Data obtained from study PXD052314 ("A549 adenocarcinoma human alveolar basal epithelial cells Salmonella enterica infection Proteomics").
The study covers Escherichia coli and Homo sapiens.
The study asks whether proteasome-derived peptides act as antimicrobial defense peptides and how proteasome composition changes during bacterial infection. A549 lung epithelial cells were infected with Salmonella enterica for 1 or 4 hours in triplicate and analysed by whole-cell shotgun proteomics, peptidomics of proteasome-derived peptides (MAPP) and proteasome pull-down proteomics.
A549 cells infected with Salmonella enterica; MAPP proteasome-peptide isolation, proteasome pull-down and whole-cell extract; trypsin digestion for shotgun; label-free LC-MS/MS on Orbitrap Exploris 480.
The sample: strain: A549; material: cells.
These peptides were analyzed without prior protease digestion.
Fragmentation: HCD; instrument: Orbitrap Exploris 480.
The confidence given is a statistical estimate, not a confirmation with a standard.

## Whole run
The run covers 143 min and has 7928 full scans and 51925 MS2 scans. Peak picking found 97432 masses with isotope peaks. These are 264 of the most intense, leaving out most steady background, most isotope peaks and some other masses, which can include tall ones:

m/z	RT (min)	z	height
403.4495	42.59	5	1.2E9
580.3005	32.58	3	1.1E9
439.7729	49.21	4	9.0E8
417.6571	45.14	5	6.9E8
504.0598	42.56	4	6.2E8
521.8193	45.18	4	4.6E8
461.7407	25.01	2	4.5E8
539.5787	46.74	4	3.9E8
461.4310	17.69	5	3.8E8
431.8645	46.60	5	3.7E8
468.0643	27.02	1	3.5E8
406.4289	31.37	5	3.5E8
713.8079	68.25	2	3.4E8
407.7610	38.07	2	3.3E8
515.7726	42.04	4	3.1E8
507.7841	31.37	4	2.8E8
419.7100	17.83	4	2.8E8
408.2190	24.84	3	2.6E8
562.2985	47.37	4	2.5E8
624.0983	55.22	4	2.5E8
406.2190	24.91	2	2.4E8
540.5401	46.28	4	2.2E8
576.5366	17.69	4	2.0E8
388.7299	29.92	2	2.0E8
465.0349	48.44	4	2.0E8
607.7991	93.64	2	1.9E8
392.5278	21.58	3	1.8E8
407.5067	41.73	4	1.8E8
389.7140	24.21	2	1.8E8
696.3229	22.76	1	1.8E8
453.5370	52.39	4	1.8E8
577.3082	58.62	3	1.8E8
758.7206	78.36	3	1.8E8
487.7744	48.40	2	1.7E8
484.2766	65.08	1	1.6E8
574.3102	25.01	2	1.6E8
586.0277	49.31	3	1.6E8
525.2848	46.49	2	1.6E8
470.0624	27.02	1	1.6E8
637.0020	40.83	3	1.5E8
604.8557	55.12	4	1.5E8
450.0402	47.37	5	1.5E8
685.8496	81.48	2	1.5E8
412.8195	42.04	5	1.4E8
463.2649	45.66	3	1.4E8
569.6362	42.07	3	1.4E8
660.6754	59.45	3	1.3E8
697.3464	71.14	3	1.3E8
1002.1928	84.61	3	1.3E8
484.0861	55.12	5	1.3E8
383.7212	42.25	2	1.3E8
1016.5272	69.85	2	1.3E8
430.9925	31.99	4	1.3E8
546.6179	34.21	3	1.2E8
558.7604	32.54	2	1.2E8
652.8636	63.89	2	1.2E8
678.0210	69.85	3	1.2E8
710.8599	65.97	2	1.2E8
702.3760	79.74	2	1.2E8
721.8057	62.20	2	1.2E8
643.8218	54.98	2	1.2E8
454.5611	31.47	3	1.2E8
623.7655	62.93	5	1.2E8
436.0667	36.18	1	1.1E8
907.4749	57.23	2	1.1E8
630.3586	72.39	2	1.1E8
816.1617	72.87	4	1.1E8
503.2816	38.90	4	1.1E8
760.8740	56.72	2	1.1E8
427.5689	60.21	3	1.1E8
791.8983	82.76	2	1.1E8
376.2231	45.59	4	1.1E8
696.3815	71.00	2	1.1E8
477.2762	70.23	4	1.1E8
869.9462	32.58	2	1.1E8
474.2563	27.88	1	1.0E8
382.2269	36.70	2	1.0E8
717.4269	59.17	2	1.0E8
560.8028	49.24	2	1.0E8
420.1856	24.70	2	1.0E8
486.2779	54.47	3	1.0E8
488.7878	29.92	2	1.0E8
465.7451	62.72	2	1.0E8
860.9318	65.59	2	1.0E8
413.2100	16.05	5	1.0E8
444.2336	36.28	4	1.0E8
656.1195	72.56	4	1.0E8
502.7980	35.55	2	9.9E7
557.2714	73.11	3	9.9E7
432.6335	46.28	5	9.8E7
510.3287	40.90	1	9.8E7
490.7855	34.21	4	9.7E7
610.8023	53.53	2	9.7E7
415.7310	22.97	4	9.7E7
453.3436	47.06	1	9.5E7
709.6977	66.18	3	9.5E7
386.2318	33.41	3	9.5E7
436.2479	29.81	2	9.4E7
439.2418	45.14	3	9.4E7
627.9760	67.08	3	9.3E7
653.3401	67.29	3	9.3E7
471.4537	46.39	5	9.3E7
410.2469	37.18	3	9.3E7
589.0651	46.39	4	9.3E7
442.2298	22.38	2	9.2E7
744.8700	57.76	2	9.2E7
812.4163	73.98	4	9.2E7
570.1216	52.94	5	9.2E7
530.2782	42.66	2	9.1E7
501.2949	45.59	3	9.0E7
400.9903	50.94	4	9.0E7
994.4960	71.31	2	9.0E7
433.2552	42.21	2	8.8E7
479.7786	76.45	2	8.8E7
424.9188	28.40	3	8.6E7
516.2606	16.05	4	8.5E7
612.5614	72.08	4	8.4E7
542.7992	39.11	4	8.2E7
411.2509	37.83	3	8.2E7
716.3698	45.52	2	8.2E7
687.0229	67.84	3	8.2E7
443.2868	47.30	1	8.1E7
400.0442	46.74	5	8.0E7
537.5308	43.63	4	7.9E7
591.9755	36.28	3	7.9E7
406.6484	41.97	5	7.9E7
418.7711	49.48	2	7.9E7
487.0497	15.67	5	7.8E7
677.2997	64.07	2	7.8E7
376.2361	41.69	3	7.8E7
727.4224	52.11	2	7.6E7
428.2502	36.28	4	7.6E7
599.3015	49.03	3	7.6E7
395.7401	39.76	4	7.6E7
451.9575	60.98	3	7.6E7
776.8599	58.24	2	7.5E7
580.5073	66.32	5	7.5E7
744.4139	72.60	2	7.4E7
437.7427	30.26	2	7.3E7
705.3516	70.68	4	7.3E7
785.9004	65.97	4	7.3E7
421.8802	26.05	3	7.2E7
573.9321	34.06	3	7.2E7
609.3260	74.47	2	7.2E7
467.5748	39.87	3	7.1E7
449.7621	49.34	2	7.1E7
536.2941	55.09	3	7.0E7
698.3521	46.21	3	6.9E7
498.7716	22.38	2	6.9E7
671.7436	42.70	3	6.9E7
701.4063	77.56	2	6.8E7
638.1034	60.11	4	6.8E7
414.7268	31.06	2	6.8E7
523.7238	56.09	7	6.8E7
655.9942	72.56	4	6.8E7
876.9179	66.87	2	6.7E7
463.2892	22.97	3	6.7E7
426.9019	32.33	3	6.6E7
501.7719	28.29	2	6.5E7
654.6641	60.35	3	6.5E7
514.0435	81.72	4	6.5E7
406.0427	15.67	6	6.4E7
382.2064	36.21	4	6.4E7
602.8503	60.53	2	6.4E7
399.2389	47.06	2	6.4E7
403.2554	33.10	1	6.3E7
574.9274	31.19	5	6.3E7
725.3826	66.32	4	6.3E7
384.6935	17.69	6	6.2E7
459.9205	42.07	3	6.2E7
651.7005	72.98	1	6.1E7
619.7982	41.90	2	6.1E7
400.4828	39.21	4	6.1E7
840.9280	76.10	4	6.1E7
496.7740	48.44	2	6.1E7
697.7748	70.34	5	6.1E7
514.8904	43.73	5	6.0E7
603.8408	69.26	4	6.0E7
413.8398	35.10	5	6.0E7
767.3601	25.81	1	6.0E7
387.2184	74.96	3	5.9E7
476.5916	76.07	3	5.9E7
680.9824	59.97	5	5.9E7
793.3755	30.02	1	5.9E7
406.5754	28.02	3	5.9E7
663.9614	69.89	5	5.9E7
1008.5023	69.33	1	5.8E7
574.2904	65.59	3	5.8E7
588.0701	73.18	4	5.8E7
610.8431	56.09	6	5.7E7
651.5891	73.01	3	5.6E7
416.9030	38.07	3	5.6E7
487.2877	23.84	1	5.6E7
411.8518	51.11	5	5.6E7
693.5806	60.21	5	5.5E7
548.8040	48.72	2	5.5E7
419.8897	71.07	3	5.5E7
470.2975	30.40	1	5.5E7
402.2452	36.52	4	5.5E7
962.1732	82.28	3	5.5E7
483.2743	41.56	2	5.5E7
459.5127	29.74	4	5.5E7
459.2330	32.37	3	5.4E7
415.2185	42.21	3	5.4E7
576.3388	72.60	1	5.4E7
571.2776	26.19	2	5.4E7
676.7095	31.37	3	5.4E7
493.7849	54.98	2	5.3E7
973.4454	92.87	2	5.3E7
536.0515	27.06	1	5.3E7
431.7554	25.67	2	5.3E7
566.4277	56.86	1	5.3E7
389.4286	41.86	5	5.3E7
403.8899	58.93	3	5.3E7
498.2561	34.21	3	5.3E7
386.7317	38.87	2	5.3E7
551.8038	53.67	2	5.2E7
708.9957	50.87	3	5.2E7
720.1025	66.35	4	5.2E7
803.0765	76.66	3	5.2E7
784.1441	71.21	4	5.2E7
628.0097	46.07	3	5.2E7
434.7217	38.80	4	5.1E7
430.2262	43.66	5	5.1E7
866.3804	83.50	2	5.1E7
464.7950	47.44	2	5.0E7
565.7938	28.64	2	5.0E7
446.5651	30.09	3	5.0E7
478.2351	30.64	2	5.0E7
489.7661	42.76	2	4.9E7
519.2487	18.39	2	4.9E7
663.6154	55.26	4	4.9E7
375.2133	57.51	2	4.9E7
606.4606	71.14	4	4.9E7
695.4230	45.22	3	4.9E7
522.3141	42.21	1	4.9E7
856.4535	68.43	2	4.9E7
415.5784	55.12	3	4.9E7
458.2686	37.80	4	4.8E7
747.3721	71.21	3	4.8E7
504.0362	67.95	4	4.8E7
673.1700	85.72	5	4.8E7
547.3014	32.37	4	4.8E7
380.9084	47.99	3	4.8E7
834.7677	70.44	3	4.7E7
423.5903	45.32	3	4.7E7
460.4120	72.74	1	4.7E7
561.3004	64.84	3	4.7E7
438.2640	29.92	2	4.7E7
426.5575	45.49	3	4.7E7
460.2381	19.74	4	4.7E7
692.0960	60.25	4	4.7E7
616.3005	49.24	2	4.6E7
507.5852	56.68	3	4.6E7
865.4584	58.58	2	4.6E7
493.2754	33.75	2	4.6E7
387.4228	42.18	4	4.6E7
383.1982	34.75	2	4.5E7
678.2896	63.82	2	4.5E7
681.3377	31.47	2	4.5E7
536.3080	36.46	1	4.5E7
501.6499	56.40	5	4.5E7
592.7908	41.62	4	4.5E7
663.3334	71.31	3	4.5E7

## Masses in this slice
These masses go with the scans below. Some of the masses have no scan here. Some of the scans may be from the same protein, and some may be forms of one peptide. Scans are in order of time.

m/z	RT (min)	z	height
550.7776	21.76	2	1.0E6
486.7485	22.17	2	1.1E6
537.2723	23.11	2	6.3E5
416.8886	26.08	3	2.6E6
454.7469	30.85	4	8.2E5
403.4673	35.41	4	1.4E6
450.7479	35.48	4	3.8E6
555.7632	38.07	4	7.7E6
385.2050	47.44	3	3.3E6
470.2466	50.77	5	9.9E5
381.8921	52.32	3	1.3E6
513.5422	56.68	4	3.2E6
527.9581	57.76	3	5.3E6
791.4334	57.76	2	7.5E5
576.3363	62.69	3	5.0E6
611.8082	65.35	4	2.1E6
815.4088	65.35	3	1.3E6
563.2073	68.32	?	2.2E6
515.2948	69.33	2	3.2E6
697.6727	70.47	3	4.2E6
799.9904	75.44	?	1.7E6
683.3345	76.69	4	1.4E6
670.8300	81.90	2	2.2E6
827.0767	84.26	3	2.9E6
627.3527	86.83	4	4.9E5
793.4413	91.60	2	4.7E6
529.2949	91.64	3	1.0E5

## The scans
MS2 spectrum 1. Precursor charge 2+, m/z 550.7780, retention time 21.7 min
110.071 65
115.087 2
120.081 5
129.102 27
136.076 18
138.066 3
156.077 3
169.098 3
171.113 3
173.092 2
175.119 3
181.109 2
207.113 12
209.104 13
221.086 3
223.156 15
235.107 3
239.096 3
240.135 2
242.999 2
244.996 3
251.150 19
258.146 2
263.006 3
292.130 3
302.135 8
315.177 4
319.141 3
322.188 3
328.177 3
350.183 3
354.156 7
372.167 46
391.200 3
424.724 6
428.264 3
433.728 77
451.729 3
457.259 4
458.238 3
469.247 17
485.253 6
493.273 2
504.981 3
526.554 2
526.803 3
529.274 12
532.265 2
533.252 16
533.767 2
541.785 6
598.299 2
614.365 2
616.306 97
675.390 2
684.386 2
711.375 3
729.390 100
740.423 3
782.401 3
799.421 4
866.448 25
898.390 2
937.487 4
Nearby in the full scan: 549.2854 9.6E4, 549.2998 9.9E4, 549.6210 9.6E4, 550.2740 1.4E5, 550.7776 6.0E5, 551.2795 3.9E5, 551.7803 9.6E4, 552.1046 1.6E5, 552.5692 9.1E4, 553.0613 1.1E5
Peak labels:
- 302.14: y3
- 458.24: y4
- 529.27: y5
- 616.31: y6
- 729.39: y7
- 866.45: y8
- 433.73: y8++
- 937.49: y9
- 469.25: y9++
- 235.11: b2
- 372.17: b3
- 485.25: b4
- 799.42: b7
- 598.30: y6-H2O
- 711.38: y7-H2O
- 424.72: y8-H2O++
- 354.16: b3-H2O
- 782.40: b7-NH3
- 207.11: a2
- 457.26: a4
- 169.10: PA internal
- 181.11: AH-CO internal
- 209.10: AH internal
- 223.16: HL-CO internal
- 251.15: HL internal
- 315.18: SAR internal
- 322.19: AHL internal
- 428.26: LSAR internal
- 110.07: immonium H
- 136.08: immonium Y
Putative peptide: YAHLSARPAD
Confidence: 99%
Protein: Fascin (FSCN1, Q16658)

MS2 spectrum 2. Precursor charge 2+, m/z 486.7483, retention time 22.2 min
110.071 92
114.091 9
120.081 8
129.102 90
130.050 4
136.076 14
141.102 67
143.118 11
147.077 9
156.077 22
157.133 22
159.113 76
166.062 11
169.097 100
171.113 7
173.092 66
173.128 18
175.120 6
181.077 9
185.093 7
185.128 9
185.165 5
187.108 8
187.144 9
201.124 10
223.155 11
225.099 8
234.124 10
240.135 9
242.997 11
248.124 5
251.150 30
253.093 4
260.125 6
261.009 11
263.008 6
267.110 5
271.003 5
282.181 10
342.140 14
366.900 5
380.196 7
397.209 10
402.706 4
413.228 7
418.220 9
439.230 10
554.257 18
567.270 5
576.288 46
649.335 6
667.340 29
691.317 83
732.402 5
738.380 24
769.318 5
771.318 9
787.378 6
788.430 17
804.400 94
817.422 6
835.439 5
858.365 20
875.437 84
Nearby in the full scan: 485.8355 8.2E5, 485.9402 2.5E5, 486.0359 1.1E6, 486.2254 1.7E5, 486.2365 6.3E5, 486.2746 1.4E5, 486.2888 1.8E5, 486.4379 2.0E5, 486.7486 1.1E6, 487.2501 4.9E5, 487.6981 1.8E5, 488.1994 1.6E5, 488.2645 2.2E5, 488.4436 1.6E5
Peak labels:
- 156.08: y1
- 413.23: y3
- 576.29: y4
- 691.32: y5
- 804.40: y6
- 402.71: y6++
- 875.44: y7
- 169.10: b2
- 282.18: b3
- 397.21: b4
- 817.42: b7
- 787.38: y6-NH3
- 141.10: a2
- 157.13: AI-CO internal
- 185.13: AI internal
- 110.07: immonium H
- 136.08: immonium Y
Putative peptide: PAIDYTRH
Confidence: 99%
Protein: MOB-like protein phocein (MOB4, Q9Y3A3)

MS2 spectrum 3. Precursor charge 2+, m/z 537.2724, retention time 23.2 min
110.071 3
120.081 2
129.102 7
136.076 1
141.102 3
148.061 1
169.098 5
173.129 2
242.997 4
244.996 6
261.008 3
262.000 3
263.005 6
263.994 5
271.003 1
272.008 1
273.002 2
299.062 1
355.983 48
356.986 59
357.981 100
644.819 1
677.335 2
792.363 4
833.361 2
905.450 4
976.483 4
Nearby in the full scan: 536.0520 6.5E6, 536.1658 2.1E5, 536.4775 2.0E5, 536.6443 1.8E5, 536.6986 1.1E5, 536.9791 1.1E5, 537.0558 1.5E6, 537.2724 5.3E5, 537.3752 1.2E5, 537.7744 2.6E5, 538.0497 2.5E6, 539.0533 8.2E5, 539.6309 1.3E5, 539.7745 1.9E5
Compared with scan 2, this peptide measures about 101.05 Da heavier. Recurring here: that scan's b2. Moved by the same mass: that scan's y4 to 677.34 (y5 here), y5 to 792.36 (y6 here), y6 to 905.45 (y7 here), y7 to 976.48 (y8 here).
Peak labels:
- 677.34: y5
- 792.36: y6
- 905.45: y7
- 976.48: y8
- 169.10: b2
- 141.10: a2
- 110.07: immonium H
- 136.08: immonium Y
Putative peptide: PAIDYTRHT
Confidence: 90%
Protein: MOB-like protein phocein (MOB4, Q9Y3A3)

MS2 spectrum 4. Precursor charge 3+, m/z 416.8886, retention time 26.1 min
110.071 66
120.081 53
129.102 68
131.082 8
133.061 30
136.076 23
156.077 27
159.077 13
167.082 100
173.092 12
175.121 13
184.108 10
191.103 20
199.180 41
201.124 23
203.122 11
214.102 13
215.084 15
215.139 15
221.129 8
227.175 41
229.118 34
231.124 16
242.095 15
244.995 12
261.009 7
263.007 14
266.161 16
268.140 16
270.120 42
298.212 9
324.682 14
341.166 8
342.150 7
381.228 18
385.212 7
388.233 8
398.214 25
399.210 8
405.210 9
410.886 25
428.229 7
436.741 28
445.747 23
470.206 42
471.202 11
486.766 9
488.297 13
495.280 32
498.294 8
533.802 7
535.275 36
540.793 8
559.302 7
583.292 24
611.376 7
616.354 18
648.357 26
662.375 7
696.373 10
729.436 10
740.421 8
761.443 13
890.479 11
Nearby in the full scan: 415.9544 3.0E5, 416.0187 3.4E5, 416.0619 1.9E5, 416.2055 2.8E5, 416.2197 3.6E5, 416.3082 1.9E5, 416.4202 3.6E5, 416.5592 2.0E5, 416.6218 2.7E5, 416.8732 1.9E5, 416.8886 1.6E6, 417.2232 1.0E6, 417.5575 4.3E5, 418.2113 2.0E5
Peak labels:
- 133.06: y1
- 270.12: y2
- 398.21: y3
- 535.28: y4
- 268.14: y4++
- 648.36: y5
- 324.68: y5++
- 761.44: y6
- 381.23: y6++
- 890.48: y7
- 445.75: y7++
- 495.28: y8++
- 436.74: y7-H2O++
- 486.77: y8-NH3++
- 242.10: b2-H2O
- 341.17: b3-H2O
- 342.15: b3-NH3
- 470.21: b4-H2O
- 583.29: b5-H2O
- 696.37: b6-H2O
- 410.89: p-H2O+++
- 199.18: IL-CO internal
- 201.12: VE-CO internal
- 227.18: IL internal
- 229.12: VE internal
- 266.16: HK internal
- 110.07: immonium H
Putative peptide: QMVEILHKHN
Confidence: 99%
Protein: Glutaredoxin-3 (GLRX3, O76003)

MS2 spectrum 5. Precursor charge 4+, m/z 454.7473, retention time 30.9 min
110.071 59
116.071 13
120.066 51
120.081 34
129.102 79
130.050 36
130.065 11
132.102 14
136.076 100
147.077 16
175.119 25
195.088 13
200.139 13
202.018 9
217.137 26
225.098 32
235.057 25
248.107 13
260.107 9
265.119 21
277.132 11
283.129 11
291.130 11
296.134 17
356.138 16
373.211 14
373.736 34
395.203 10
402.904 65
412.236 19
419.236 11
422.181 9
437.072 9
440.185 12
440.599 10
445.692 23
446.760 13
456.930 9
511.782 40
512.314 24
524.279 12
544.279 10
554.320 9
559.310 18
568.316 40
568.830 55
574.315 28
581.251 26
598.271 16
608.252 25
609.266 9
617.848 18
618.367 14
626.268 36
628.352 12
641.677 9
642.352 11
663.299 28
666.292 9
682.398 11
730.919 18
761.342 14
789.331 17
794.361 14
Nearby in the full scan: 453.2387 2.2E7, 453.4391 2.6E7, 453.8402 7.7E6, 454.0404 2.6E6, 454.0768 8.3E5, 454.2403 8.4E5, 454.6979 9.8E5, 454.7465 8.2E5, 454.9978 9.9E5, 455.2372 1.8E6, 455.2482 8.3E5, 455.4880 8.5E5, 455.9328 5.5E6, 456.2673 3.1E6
Peak labels:
- 175.12: y1
- 373.74: y6++
- 568.83: y9++
- 618.37: y10++
- 682.40: y11++
- 730.92: y12++
- 356.14: b3
- 581.25: b5
- 291.13: b5++
- 794.36: b7
- 446.76: y7-NH3++
- 663.30: b6-NH3
- 110.07: immonium H
- 136.08: immonium Y
Putative peptide: AM(ox)HPQVNIYSVTRKR
Confidence: 99%
Protein: Fascin (FSCN1, Q16658)

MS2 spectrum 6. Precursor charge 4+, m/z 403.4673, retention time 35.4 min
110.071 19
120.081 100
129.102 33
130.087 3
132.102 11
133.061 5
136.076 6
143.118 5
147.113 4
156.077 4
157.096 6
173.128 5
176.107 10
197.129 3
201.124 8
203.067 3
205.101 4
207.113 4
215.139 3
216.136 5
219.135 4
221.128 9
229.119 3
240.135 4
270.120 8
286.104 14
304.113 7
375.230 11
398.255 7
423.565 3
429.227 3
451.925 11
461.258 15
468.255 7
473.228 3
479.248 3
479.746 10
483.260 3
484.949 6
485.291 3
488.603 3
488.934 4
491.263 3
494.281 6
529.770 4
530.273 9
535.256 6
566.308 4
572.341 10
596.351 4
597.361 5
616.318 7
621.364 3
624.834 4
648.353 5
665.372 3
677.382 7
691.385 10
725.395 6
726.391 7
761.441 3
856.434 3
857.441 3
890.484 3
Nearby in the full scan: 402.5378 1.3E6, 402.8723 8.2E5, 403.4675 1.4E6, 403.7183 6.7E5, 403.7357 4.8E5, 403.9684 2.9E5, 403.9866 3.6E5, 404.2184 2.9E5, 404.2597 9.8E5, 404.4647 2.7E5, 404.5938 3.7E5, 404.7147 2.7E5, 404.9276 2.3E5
Relative to scan 4, this peptide measures about 362.20 Da heavier. Shared peaks include scan 4's y1, y2, y5, y6 and y7.
Peak labels:
- 133.06: y1
- 270.12: y2
- 648.35: y5
- 761.44: y6
- 890.48: y7
- 624.83: y10++
- 488.60: y12+++
- 491.26: b4
- 616.32: y10-NH3++
- 530.27: b9-NH3++
- 207.11: a2
- 110.07: immonium H
- 120.08: immonium F
- 488.93: y12+++ iso1
Putative peptide: FSKQMVEILHKHN
Confidence: 99%
Protein: Glutaredoxin-3 (GLRX3, O76003)

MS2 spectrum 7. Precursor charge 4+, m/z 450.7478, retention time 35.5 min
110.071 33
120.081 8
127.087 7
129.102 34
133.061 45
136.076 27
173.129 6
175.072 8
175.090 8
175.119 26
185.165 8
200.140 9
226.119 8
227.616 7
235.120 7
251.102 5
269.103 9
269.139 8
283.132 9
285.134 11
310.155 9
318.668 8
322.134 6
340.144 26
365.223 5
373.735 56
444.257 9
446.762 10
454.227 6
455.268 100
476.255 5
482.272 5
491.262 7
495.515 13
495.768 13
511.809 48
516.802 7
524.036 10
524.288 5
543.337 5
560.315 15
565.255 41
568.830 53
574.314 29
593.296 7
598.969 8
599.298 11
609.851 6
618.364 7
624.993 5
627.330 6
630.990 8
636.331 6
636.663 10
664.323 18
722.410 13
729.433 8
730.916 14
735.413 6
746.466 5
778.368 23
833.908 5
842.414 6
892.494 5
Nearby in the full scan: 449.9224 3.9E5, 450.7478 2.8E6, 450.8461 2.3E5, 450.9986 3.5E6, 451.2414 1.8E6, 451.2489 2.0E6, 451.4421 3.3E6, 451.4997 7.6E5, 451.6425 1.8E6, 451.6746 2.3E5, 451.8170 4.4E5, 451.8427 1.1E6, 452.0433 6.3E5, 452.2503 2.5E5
Against scan 5, this peptide measures about 16.00 Da lighter. Shared peaks include that scan's y1, y6++, y9++, y10++ and y12++. Moved by the same mass, divided by the ion's charge: scan 5's b3 to 340.14, b5 to 565.26, b5++ to 283.13, b7 to 778.37.
Peak labels:
- 175.12: y1
- 746.47: y6
- 373.74: y6++
- 455.27: y7++
- 511.81: y8++
- 568.83: y9++
- 618.36: y10++
- 730.92: y12++
- 340.14: b3
- 565.26: b5
- 283.13: b5++
- 664.32: b6
- 778.37: b7
- 543.34: y4-NH3
- 729.43: y6-NH3
- 365.22: y6-NH3++
- 892.49: y7-NH3
- 560.32: y9-NH3++
- 609.85: y10-NH3++
- 722.41: y12-NH3++
- 322.13: b3-H2O
- 175.09: a2
- 636.33: a6
- 226.12: PQ internal
- 235.12: HP internal
- 251.10: YS internal
- 444.26: SVTR internal
- 110.07: immonium H
- 136.08: immonium Y
Putative peptide: AMHPQVNIYSVTRKR
Confidence: 99%
Protein: Fascin (FSCN1, Q16658)

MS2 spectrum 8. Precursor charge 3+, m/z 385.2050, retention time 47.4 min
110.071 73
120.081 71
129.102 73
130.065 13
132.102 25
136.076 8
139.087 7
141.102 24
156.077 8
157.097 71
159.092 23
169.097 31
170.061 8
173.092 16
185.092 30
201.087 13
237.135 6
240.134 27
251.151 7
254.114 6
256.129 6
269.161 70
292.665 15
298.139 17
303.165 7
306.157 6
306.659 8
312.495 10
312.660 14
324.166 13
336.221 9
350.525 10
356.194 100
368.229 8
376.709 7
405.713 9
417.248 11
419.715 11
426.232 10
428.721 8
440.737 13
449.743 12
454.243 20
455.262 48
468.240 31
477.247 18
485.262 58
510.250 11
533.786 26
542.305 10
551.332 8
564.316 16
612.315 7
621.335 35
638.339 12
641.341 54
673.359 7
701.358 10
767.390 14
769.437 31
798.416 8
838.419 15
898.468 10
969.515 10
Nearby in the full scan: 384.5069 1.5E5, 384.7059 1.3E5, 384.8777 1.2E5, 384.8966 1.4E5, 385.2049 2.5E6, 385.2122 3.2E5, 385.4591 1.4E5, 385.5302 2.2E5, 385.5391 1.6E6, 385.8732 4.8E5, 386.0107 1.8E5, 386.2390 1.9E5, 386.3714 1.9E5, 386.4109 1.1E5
Peak labels:
- 132.10: y1
- 269.16: y2
- 368.23: y3
- 455.26: y4
- 641.34: y5
- 769.44: y6
- 449.74: y7++
- 969.52: y8
- 485.26: y8++
- 533.79: y9++
- 356.19: y9+++
- 185.09: b2
- 256.13: b3
- 251.15: y2-H2O
- 376.71: y6-NH3++
- 440.74: y7-H2O++
- 157.10: a2
- 141.10: PA-CO internal
- 169.10: PA internal
- 173.09: AE-CO internal
- 201.09: AE internal
- 237.14: VH internal
- 298.14: PAE internal
- 306.16: SVH-H2O internal
- 324.17: SVH internal
- 426.23: PAEK internal
- 510.25: WSVH internal
- 612.32: PAEKW internal
- 110.07: immonium H
- 159.09: immonium W
Putative peptide: SPAEKWSVHI
Confidence: 99%
Protein: Fascin (FSCN1, Q16658)

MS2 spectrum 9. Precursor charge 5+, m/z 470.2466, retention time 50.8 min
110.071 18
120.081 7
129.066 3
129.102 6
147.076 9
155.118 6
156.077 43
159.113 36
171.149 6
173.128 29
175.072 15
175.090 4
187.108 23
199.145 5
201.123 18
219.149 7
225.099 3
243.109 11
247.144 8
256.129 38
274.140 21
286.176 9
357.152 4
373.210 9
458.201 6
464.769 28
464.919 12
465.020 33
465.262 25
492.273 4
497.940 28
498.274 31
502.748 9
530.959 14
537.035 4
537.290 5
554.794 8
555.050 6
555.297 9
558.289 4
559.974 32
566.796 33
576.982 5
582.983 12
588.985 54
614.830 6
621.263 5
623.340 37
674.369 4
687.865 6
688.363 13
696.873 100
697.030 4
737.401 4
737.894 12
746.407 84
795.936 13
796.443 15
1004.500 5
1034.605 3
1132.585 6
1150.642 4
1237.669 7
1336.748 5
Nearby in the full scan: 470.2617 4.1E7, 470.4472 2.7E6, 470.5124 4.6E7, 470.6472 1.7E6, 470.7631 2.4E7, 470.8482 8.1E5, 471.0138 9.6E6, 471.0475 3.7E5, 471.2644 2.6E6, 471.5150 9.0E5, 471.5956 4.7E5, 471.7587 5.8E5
Peak labels: -
Putative peptide: not identified

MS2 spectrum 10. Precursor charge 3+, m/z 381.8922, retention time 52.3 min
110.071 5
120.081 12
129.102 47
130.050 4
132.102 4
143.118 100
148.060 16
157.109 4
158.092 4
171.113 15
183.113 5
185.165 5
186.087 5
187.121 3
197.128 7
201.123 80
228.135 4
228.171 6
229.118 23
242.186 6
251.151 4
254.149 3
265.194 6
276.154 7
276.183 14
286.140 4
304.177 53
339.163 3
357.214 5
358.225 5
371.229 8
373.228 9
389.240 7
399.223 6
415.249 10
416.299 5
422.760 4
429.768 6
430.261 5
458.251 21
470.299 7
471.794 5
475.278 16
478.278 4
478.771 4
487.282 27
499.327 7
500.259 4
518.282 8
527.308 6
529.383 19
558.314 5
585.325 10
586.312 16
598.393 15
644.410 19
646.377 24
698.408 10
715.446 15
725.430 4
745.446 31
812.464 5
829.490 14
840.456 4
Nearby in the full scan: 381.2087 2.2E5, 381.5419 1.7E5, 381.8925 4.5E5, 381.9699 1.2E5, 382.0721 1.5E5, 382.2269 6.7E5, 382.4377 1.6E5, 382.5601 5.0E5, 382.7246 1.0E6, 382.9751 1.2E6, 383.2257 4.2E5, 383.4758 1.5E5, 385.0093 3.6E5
Peak labels:
- 148.06: y1
- 276.15: y2
- 389.24: y3
- 518.28: y4
- 646.38: y5
- 745.45: y6
- 373.23: y6++
- 429.77: y7++
- 487.28: y8++
- 171.11: b2
- 286.14: b3
- 399.22: b4
- 130.05: y1-H2O
- 371.23: y3-H2O
- 478.28: y8-H2O++
- 478.77: y8-NH3++
- 143.12: a2
- 357.21: VKE internal
- 470.30: IVKE internal
- 499.33: KELK internal
Putative peptide: GLDIVKELKE
Confidence: 99%
Protein: Glutaredoxin-3 (GLRX3, O76003)
Likely co-fragmented peptide: RFPGQLNADLRKL, charge 4, m/z 382.72; its peaks: y1 132.10, b2 304.18, y3 416.30, b4 458.25, y4 529.38, b5 586.31, y5 644.41, y6 715.45, y7 829.49

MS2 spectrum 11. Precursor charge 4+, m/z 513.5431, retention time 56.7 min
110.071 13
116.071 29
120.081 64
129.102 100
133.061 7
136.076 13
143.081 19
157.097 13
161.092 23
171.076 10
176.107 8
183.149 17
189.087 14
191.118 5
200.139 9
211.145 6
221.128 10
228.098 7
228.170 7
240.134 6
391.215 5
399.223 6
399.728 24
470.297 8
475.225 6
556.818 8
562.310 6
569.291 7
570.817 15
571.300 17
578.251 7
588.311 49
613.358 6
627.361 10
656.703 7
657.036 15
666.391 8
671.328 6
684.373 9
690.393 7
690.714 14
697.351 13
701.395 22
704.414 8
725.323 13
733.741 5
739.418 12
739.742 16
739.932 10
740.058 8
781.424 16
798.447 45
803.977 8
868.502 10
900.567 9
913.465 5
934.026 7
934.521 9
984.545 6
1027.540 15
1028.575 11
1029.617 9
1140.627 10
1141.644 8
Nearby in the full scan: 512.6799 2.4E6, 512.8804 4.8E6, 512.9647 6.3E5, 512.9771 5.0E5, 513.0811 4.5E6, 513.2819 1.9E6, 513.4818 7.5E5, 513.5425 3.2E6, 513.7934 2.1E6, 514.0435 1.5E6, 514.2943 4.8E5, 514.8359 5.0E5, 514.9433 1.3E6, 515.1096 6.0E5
Peak labels:
- 133.06: y1
- 475.23: y4
- 588.31: y5
- 701.40: y6
- 798.45: y7
- 399.73: y7++
- 228.17: b2
- 470.30: b4
- 1027.54: b9
- 1140.63: b10
- 570.82: b10++
- 627.36: b11++
- 684.37: y6-NH3
- 781.42: y7-NH3
- 391.22: y7-NH3++
- 211.15: b2-NH3
- 562.31: b10-NH3++
- 666.39: PILRGE internal
Putative peptide: VKELKENGELLPILRGEN
Confidence: 98%
Protein: Glutaredoxin-3 (GLRX3, O76003)

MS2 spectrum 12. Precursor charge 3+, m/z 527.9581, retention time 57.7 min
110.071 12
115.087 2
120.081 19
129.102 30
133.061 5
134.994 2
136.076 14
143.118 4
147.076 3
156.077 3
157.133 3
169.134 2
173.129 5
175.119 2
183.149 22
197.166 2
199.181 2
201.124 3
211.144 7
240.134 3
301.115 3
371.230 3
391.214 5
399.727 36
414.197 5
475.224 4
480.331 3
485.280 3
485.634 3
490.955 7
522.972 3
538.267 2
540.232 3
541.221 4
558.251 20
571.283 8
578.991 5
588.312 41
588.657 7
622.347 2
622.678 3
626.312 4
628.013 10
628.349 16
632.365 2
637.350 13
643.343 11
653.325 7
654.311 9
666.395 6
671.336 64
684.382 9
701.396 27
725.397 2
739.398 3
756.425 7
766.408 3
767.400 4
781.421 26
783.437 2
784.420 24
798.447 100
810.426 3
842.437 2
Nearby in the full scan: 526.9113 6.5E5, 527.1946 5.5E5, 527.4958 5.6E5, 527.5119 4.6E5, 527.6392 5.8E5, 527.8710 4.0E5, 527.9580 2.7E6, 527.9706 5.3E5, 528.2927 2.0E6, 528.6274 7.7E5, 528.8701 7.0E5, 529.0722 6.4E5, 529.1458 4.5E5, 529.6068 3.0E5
Compared with scan 11, the neutral mass is about 469.29 Da lighter. Recurring here: that scan's y1, y4, y5, y6, y7 and y7++. Shifted by that mass: that scan's b9 to 558.25 (b5 here), b10 to 671.34 (b6 here).
Peak labels:
- 133.06: y1
- 475.22: y4
- 588.31: y5
- 701.40: y6
- 798.45: y7
- 399.73: y7++
- 558.25: b5
- 671.34: b6
- 784.42: b7
- 301.12: y3-H2O
- 571.28: y5-NH3
- 781.42: y7-NH3
- 391.21: y7-NH3++
- 240.13: b2-H2O
- 541.22: b5-NH3
- 653.33: b6-H2O
- 654.31: b6-NH3
- 766.41: b7-H2O
- 767.40: b7-NH3
- 643.34: a6
- 756.43: a7
- 183.15: LP-CO internal
- 211.14: LP internal
- 414.20: NGEL internal
- 480.33: PILR internal
- 666.40: PILRGE internal
Putative peptide: KENGELLPILRGEN
Confidence: 99%
Protein: Glutaredoxin-3 (GLRX3, O76003)

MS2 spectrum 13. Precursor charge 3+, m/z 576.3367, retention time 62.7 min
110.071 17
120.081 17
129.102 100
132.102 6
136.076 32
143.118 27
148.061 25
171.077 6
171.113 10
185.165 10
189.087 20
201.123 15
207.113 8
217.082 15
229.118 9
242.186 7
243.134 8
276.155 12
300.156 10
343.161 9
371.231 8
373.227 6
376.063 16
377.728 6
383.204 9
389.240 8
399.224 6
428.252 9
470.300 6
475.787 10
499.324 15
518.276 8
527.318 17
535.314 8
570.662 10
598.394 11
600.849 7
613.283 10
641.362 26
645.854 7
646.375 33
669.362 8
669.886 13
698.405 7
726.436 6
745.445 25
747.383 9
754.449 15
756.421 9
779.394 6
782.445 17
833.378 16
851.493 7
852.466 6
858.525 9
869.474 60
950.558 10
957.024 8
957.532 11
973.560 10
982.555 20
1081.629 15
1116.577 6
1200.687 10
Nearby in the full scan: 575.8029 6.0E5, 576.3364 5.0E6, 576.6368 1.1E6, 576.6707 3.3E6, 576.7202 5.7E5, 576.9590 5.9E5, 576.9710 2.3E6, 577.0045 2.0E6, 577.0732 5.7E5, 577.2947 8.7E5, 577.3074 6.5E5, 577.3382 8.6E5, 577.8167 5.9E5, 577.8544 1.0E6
Relative to scan 10, the neutral mass is about 583.33 Da heavier. Shared peaks include scan 10's y1, y2, y3, y4, y5, y6 and y6++. Moved by the same mass: that scan's b2 to 754.45 (b8 here), b3 to 869.47 (b9 here), b4 to 982.56 (b10 here).
Peak labels:
- 148.06: y1
- 276.16: y2
- 389.24: y3
- 518.28: y4
- 646.38: y5
- 745.45: y6
- 373.23: y6++
- 858.53: y7
- 973.56: y8
- 1200.69: y11
- 600.85: y11++
- 428.25: b4
- 527.32: b5
- 641.36: b7
- 754.45: b8
- 377.73: b8++
- 869.47: b9
- 982.56: b10
- 1081.63: b11
- 669.89: b13++
- 726.44: b14++
- 371.23: y3-H2O
- 535.31: y9-NH3++
- 698.41: y13-NH3++
- 499.32: a5
- 570.66: p-NH3+++
- 143.12: GL-CO internal
- 171.11: GL internal
- 201.12: LD-CO internal
- 229.12: LD internal
- 242.19: LK internal
- 243.13: EL internal
- 300.16: GEL internal
- 343.16: GGLD internal
- 399.22: GELV internal
- 470.30: IVKE internal
Putative peptide: KGELVGGLDIVKELKE
Confidence: 99%
Protein: Glutaredoxin-3 (GLRX3, O76003)

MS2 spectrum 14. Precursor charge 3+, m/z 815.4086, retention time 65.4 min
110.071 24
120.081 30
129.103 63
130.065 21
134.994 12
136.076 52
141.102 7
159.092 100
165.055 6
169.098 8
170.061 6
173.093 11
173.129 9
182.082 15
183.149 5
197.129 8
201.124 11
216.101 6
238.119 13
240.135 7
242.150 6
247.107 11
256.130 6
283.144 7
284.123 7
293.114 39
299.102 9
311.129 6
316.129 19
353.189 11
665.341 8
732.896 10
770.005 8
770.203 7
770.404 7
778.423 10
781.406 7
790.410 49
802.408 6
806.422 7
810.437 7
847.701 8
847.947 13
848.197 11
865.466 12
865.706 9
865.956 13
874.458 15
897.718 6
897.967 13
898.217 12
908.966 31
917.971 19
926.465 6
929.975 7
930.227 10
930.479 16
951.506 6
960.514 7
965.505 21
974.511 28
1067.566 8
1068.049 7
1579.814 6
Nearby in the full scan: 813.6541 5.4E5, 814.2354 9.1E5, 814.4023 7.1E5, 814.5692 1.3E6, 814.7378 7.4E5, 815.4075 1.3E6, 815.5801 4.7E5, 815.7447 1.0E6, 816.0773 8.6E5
Peak labels:
- 182.08: y1
- 665.34: b7
- 778.42: b8
- 732.90: b15++
- 1579.81: b16
- 790.41: b16++
- 874.46: b18++
- 917.97: b19++
- 974.51: b20++
- 293.11: y2-H2O
- 169.10: b2-NH3
- 283.14: b3-H2O
- 284.12: b3-NH3
- 781.41: b16-H2O++
- 908.97: b19-H2O++
- 965.51: b20-H2O++
- 173.13: TV-CO internal
- 201.12: TV internal
- 238.12: PAS-H2O internal
- 256.13: PAS internal
- 316.13: WE internal
- 110.07: immonium H
- 136.08: immonium Y
- 159.09: immonium W
Putative peptide: KGDHAGVLKASAETVDPASLWEY
Confidence: 90%
Protein: Fascin (FSCN1, Q16658)

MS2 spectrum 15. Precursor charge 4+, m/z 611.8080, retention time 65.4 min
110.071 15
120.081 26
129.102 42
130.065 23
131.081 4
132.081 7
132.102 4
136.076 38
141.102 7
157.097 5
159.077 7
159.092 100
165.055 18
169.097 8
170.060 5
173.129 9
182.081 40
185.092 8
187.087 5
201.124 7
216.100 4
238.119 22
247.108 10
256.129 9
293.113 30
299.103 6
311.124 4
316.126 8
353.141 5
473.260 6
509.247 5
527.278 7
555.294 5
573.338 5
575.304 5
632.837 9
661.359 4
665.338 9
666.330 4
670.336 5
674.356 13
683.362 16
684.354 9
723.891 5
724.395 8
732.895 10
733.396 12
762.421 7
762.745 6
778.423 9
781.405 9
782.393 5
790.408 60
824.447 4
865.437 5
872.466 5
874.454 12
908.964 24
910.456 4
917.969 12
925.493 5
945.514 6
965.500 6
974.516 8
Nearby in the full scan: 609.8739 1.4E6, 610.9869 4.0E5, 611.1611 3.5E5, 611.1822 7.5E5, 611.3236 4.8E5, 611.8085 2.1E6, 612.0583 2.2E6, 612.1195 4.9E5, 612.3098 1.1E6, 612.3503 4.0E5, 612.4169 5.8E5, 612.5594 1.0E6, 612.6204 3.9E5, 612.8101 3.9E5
The same neutral mass as scan 14, in a different charge state and at about the same time. The peaks in common include scan 14's b7, b8, b15++, b16++, b18++, b19++, b20++ and y1.
Peak labels:
- 182.08: y1
- 311.12: y2
- 509.25: b5
- 665.34: b7
- 778.42: b8
- 632.84: b13++
- 683.36: b14++
- 732.90: b15++
- 790.41: b16++
- 527.28: b16+++
- 874.45: b18++
- 917.97: b19++
- 974.52: b20++
- 293.11: y2-H2O
- 169.10: b2-NH3
- 674.36: b14-H2O++
- 723.89: b15-H2O++
- 781.41: b16-H2O++
- 908.96: b19-H2O++
- 965.50: b20-H2O++
- 129.10: GV-CO internal
- 131.08: AS-CO internal
- 157.10: GV internal
- 159.08: AS internal
- 173.13: TV-CO internal
- 201.12: TV internal
- 238.12: PAS-H2O internal
- 256.13: PAS internal
- 555.29: PASLW internal
- 110.07: immonium H
- 136.08: immonium Y
- 159.09: immonium W
- 724.40: b15-H2O++ iso1
- 733.40: b15++ iso1
Putative peptide: KGDHAGVLKASAETVDPASLWEY
Confidence: 99%
Protein: Fascin (FSCN1, Q16658)

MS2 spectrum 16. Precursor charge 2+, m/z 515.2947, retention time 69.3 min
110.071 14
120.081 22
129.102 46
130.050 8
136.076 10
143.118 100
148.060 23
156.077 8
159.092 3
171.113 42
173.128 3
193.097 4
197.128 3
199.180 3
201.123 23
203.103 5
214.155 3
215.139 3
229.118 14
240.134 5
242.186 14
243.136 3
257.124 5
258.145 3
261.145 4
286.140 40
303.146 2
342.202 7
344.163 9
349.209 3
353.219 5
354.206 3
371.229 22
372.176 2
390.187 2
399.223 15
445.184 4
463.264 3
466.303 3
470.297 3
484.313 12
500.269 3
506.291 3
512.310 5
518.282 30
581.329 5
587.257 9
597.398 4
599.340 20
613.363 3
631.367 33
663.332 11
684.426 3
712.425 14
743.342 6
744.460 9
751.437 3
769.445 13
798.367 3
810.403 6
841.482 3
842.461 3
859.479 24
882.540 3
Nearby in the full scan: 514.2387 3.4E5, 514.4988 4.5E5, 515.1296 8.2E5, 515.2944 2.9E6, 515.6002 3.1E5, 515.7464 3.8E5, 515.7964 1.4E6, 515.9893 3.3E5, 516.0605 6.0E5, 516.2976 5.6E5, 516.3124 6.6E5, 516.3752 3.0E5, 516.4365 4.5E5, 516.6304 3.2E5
Peak labels:
- 148.06: y1
- 261.15: y2
- 390.19: y3
- 518.28: y4
- 631.37: y5
- 859.48: y7
- 171.11: b2
- 286.14: b3
- 399.22: b4
- 512.31: b5
- 769.45: b7
- 130.05: y1-H2O
- 243.14: y2-H2O
- 372.18: y3-H2O
- 500.27: y4-H2O
- 751.44: b7-H2O
- 143.12: a2
- 258.15: a3
- 371.23: a4
- 484.31: a5
- 506.29: p-H2O++
- 201.12: LD-CO internal
- 229.12: LD internal
- 242.19: IK internal
- 342.20: LDI internal
- 470.30: DIIK internal
Putative peptide: GLDIIKELE
Confidence: 99%
Protein: Glutaredoxin-3 (GLRX3, O76003)

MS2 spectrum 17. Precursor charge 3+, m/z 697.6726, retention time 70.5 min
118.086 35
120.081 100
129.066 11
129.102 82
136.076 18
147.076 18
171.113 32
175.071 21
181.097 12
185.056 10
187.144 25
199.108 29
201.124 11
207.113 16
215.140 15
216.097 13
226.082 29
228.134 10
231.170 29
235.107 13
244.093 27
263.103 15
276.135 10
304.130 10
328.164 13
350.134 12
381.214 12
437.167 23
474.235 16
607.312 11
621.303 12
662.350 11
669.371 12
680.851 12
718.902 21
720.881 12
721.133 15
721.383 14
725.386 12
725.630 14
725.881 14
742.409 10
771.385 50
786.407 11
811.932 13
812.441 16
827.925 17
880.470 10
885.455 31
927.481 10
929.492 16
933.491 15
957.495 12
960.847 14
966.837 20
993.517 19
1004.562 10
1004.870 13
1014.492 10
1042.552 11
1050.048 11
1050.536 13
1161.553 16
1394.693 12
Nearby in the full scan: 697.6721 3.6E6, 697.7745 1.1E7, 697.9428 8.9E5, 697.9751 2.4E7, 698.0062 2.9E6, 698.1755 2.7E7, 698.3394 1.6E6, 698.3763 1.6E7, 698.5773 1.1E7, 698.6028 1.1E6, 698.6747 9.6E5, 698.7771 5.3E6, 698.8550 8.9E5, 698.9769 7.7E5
Peak labels:
- 381.21: y3
- 1394.69: y12
- 771.39: y13++
- 827.93: y14++
- 175.07: b2
- 437.17: b4
- 235.11: y2-H2O
- 662.35: y6-NH3
- 304.13: b3-H2O
- 147.08: a2
- 350.13: SFD internal
- 120.08: immonium F
- 136.08: immonium Y
Putative peptide: SSFDIFSDEEVRQGLKAY
Confidence: 90%
Protein: Glutaredoxin-3 (GLRX3, O76003)

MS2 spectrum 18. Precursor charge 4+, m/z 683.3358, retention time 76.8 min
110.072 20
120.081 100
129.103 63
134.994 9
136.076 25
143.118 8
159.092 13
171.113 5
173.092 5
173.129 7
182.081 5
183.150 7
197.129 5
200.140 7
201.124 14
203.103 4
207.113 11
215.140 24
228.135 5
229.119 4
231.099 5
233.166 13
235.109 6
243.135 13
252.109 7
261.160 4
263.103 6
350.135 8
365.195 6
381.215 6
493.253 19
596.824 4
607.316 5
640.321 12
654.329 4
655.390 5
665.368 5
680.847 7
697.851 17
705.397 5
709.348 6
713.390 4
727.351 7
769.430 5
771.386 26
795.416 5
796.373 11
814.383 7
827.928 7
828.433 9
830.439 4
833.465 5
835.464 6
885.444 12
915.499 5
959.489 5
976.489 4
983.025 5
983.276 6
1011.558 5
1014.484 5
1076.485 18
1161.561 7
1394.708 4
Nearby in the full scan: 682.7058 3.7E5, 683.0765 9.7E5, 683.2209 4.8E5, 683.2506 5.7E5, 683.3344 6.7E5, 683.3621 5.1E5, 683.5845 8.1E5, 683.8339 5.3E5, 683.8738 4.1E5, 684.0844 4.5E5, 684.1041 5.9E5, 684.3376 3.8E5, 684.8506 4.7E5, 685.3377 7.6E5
Compared with scan 17, this peptide measures about 639.32 Da heavier. The peaks in common include scan 17's y3, y12, y13++ and y14++. Shifted by that mass: that scan's b2 to 814.38 (b7 here), b4 to 1076.49 (b9 here).
Peak labels:
- 182.08: y1
- 381.22: y3
- 596.82: y10++
- 654.33: y11++
- 1394.71: y12
- 697.85: y12++
- 771.39: y13++
- 827.93: y14++
- 885.44: y15++
- 252.11: b2
- 365.20: b3
- 493.25: b4
- 640.32: b5
- 727.35: b6
- 814.38: b7
- 1076.49: b9
- 235.11: y2-H2O
- 709.35: b6-H2O
- 796.37: b7-H2O
- 143.12: GL-CO internal
- 171.11: GL internal
- 200.14: KA internal
- 201.12: DI-CO internal
- 228.14: NI internal
- 229.12: DI internal
- 233.17: IF-CO internal
- 261.16: IF internal
- 263.10: FD internal
- 350.14: SFD internal
- 110.07: immonium H
- 120.08: immonium F
- 136.08: immonium Y
- 828.43: y14++ iso1
Putative peptide: HNIQFSSFDIFSDEEVRQGLKAY
Confidence: 99%
Protein: Glutaredoxin-3 (GLRX3, O76003)

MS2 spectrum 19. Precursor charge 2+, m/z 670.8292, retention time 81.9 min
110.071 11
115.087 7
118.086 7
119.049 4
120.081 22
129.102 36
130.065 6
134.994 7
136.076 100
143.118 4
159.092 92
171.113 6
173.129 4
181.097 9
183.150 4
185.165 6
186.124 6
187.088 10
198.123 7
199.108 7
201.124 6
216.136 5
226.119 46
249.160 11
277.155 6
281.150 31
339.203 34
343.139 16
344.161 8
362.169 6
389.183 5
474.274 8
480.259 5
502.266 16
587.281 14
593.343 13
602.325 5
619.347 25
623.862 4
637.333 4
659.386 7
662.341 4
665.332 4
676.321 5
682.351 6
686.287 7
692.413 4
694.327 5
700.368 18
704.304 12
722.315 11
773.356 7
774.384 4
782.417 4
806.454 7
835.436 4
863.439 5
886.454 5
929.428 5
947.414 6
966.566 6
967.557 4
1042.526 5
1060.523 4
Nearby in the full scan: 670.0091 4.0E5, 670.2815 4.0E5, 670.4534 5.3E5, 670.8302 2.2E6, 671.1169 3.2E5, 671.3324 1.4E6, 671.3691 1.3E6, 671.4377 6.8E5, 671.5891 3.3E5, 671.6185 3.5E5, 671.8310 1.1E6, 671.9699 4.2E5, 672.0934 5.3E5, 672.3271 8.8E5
Peak labels:
- 118.09: y1
- 281.15: y2
- 619.35: y5
- 782.42: y6
- 722.32: b6
- 602.33: y5-NH3
- 343.14: b3-H2O
- 704.30: b6-H2O
- 171.11: PT-CO internal
- 181.10: PT-H2O internal
- 198.12: PQ-CO internal
- 199.11: PT internal
- 226.12: PQ internal
- 249.16: LY-CO internal
- 277.16: LY internal
- 339.20: PQL internal
- 344.16: PTY-H2O internal
- 362.17: PTY internal
- 389.18: YPQ internal
- 502.27: YPQL internal
- 587.28: PTYPQ internal
- 700.37: PTYPQL internal
- 136.08: immonium Y
- 159.09: immonium W
Putative peptide: SSWPTYPQLYV
Confidence: 99%
Protein: Glutaredoxin-3 (GLRX3, O76003)

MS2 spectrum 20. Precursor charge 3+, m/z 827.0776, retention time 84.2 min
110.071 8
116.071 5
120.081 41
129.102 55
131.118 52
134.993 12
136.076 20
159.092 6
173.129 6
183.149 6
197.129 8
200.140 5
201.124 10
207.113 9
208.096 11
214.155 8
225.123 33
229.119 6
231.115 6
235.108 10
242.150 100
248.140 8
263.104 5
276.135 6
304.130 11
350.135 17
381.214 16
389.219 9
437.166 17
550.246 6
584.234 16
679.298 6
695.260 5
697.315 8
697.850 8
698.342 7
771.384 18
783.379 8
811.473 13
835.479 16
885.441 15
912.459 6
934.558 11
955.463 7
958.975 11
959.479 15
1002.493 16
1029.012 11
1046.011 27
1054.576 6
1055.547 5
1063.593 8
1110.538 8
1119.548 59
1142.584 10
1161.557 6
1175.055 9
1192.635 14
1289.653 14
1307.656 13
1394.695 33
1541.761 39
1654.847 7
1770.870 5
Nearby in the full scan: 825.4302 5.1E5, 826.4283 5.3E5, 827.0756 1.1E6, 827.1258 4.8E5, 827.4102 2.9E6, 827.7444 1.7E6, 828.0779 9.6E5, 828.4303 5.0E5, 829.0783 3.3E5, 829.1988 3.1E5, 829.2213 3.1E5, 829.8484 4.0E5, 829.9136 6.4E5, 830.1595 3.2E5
Against scan 18, the neutral mass is about 251.10 Da lighter. Recurring here: scan 18's y3, y12, y12++, y13++ and y15++. Moved by the same mass: that scan's b4 to 242.15 (b2 here), b5 to 389.22 (b3 here).
Peak labels:
- 381.21: y3
- 835.48: y7
- 1063.59: y9
- 1192.64: y10
- 1307.66: y11
- 1394.70: y12
- 697.85: y12++
- 1541.76: y13
- 771.38: y13++
- 1654.85: y14
- 885.44: y15++
- 958.98: y16++
- 1002.49: y17++
- 1046.01: y18++
- 1119.55: y19++
- 242.15: b2
- 389.22: b3
- 235.11: y2-H2O
- 1289.65: y11-H2O
- 1110.54: y19-H2O++
- 1175.06: y20-NH3++
- 225.12: b2-NH3
- 214.16: a2
- 200.14: KA internal
- 201.12: DI-CO internal
- 229.12: DI internal
- 248.14: QF-CO internal
- 263.10: FD internal
- 276.14: QF internal
- 350.14: SFD internal
- 437.17: SSFD internal
- 120.08: immonium F
- 136.08: immonium Y
- 959.48: y16++ iso1
Putative peptide: IQFSSFDIFSDEEVRQGLKAY
Confidence: 99%
Protein: Glutaredoxin-3 (GLRX3, O76003)

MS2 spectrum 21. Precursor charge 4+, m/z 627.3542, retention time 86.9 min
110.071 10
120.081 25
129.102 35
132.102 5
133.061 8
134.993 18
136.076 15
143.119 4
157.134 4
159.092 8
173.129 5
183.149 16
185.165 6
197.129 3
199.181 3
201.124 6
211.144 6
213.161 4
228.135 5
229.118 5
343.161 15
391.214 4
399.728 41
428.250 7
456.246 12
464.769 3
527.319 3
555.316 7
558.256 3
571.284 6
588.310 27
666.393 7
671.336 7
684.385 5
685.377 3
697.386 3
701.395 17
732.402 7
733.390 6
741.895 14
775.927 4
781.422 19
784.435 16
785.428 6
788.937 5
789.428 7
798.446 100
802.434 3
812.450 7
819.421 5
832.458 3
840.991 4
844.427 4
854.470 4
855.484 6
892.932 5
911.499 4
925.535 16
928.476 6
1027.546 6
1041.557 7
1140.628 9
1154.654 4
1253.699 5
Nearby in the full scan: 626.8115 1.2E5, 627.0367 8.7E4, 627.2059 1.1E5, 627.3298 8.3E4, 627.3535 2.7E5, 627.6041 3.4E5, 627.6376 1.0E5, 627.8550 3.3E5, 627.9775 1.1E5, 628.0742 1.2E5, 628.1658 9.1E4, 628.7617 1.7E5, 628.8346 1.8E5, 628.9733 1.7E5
Compared with scan 11, the neutral mass is about 455.24 Da heavier. Recurring here: scan 11's y1, y5, y6, y7 and y7++. Moved by the same mass: that scan's b4 to 925.54 (b9 here).
Peak labels:
- 133.06: y1
- 588.31: y5
- 701.40: y6
- 798.45: y7
- 399.73: y7++
- 684.39: y18+++
- 228.14: b3
- 343.16: b4
- 456.25: b5
- 555.32: b6
- 812.45: b8
- 925.54: b9
- 527.32: b10++
- 741.90: b14++
- 571.28: y5-NH3
- 781.42: y7-NH3
- 391.21: y7-NH3++
- 789.43: b15-H2O++
- 428.25: a5
- 1253.70: p++
- 183.15: LP-CO internal
- 185.17: IV-CO internal
- 201.12: LD-CO internal
- 211.14: LP internal
- 213.16: IV internal
- 229.12: LD internal
- 666.39: PILRGE internal
Putative peptide: GGLDIVKELKENGELLPILRGEN
Confidence: 99%
Protein: Glutaredoxin-3 (GLRX3, O76003)

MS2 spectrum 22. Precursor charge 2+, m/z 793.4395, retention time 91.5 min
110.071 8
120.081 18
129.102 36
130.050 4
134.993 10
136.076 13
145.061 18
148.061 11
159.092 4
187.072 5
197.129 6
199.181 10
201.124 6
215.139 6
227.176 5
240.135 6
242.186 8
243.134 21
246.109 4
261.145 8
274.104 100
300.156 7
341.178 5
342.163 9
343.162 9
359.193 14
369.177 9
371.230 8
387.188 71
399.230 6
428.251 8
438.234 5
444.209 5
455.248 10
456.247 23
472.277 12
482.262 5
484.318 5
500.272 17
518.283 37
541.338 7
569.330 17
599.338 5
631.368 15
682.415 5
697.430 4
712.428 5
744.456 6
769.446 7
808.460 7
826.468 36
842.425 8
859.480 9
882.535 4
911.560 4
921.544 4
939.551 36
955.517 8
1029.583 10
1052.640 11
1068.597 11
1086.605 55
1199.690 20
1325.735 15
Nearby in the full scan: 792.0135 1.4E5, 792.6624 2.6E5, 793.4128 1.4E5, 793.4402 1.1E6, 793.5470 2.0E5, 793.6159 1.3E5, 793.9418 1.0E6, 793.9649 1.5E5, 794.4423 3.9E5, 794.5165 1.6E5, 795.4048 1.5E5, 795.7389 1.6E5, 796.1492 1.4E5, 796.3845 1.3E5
Relative to scan 16, this peptide measures about 556.29 Da heavier. The peaks in common include that scan's y1, y2, y4, y5 and y7. Moved by the same mass: scan 16's b3 to 842.43 (b9 here), b4 to 955.52 (b10 here), b5 to 1068.60 (b11 here), b7 to 1325.74 (b13 here).
Peak labels:
- 148.06: y1
- 261.15: y2
- 518.28: y4
- 631.37: y5
- 744.46: y6
- 859.48: y7
- 1029.58: y9
- 1086.61: y10
- 1199.69: y11
- 145.06: b2
- 274.10: b3
- 387.19: b4
- 500.27: b5
- 842.43: b9
- 955.52: b10
- 1068.60: b11
- 1325.74: b13
- 130.05: y1-H2O
- 243.13: y2-H2O
- 369.18: b4-H2O
- 482.26: b5-H2O
- 246.11: a3
- 359.19: a4
- 472.28: a5
- 187.07: GE internal
- 199.18: LI-CO internal
- 227.18: LI internal
- 242.19: IK internal
- 300.16: GEL internal
- 343.16: GGLD internal
- 371.23: IKE internal
Putative peptide: SGELIGGLDIIKELE
Confidence: 99%
Protein: Glutaredoxin-3 (GLRX3, O76003)

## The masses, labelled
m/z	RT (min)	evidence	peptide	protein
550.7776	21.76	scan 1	YAHLSARPAD	FSCN1
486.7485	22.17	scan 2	PAIDYTRH	MOB4
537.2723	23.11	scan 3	PAIDYTRHT	MOB4
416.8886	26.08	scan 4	QMVEILHKHN	GLRX3
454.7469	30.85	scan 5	AM(ox)HPQVNIYSVTRKR	FSCN1
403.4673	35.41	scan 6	FSKQMVEILHKHN	GLRX3
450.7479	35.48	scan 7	AMHPQVNIYSVTRKR	FSCN1
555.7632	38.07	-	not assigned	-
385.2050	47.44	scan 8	SPAEKWSVHI	FSCN1
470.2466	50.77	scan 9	not assigned	-
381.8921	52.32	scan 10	GLDIVKELKE	GLRX3
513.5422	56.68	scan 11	VKELKENGELLPILRGEN	GLRX3
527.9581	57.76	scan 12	KENGELLPILRGEN	GLRX3
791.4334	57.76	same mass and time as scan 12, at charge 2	KENGELLPILRGEN	GLRX3
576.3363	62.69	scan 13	KGELVGGLDIVKELKE	GLRX3
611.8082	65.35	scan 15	KGDHAGVLKASAETVDPASLWEY	FSCN1
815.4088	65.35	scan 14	KGDHAGVLKASAETVDPASLWEY	FSCN1
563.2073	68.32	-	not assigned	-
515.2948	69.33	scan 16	GLDIIKELE	GLRX3
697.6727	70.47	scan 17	SSFDIFSDEEVRQGLKAY	GLRX3
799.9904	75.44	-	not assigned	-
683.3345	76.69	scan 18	HNIQFSSFDIFSDEEVRQGLKAY	GLRX3
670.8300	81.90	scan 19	SSWPTYPQLYV	GLRX3
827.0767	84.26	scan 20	IQFSSFDIFSDEEVRQGLKAY	GLRX3
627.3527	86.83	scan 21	GGLDIVKELKENGELLPILRGEN	GLRX3
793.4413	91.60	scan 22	SGELIGGLDIIKELE	GLRX3
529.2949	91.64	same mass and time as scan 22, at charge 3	SGELIGGLDIIKELE	GLRX3

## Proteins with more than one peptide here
- Scans 1, 5, 7, 8, 14 and 15: 4 peptides of Fascin (FSCN1, Q16658). These scans cover residues 127-161 and 471-493 of its 493 residues.
- Scans 2 and 3: 2 peptides of MOB-like protein phocein (MOB4, Q9Y3A3). These scans cover residues 120-128 of its 225 residues.
- Scans 4, 6, 10, 11, 12, 13, 16, 17, 18, 19, 20, 21 and 22: 13 peptides of Glutaredoxin-3 (GLRX3, O76003). These scans cover residues 161-220 and 308-335 of its 335 residues.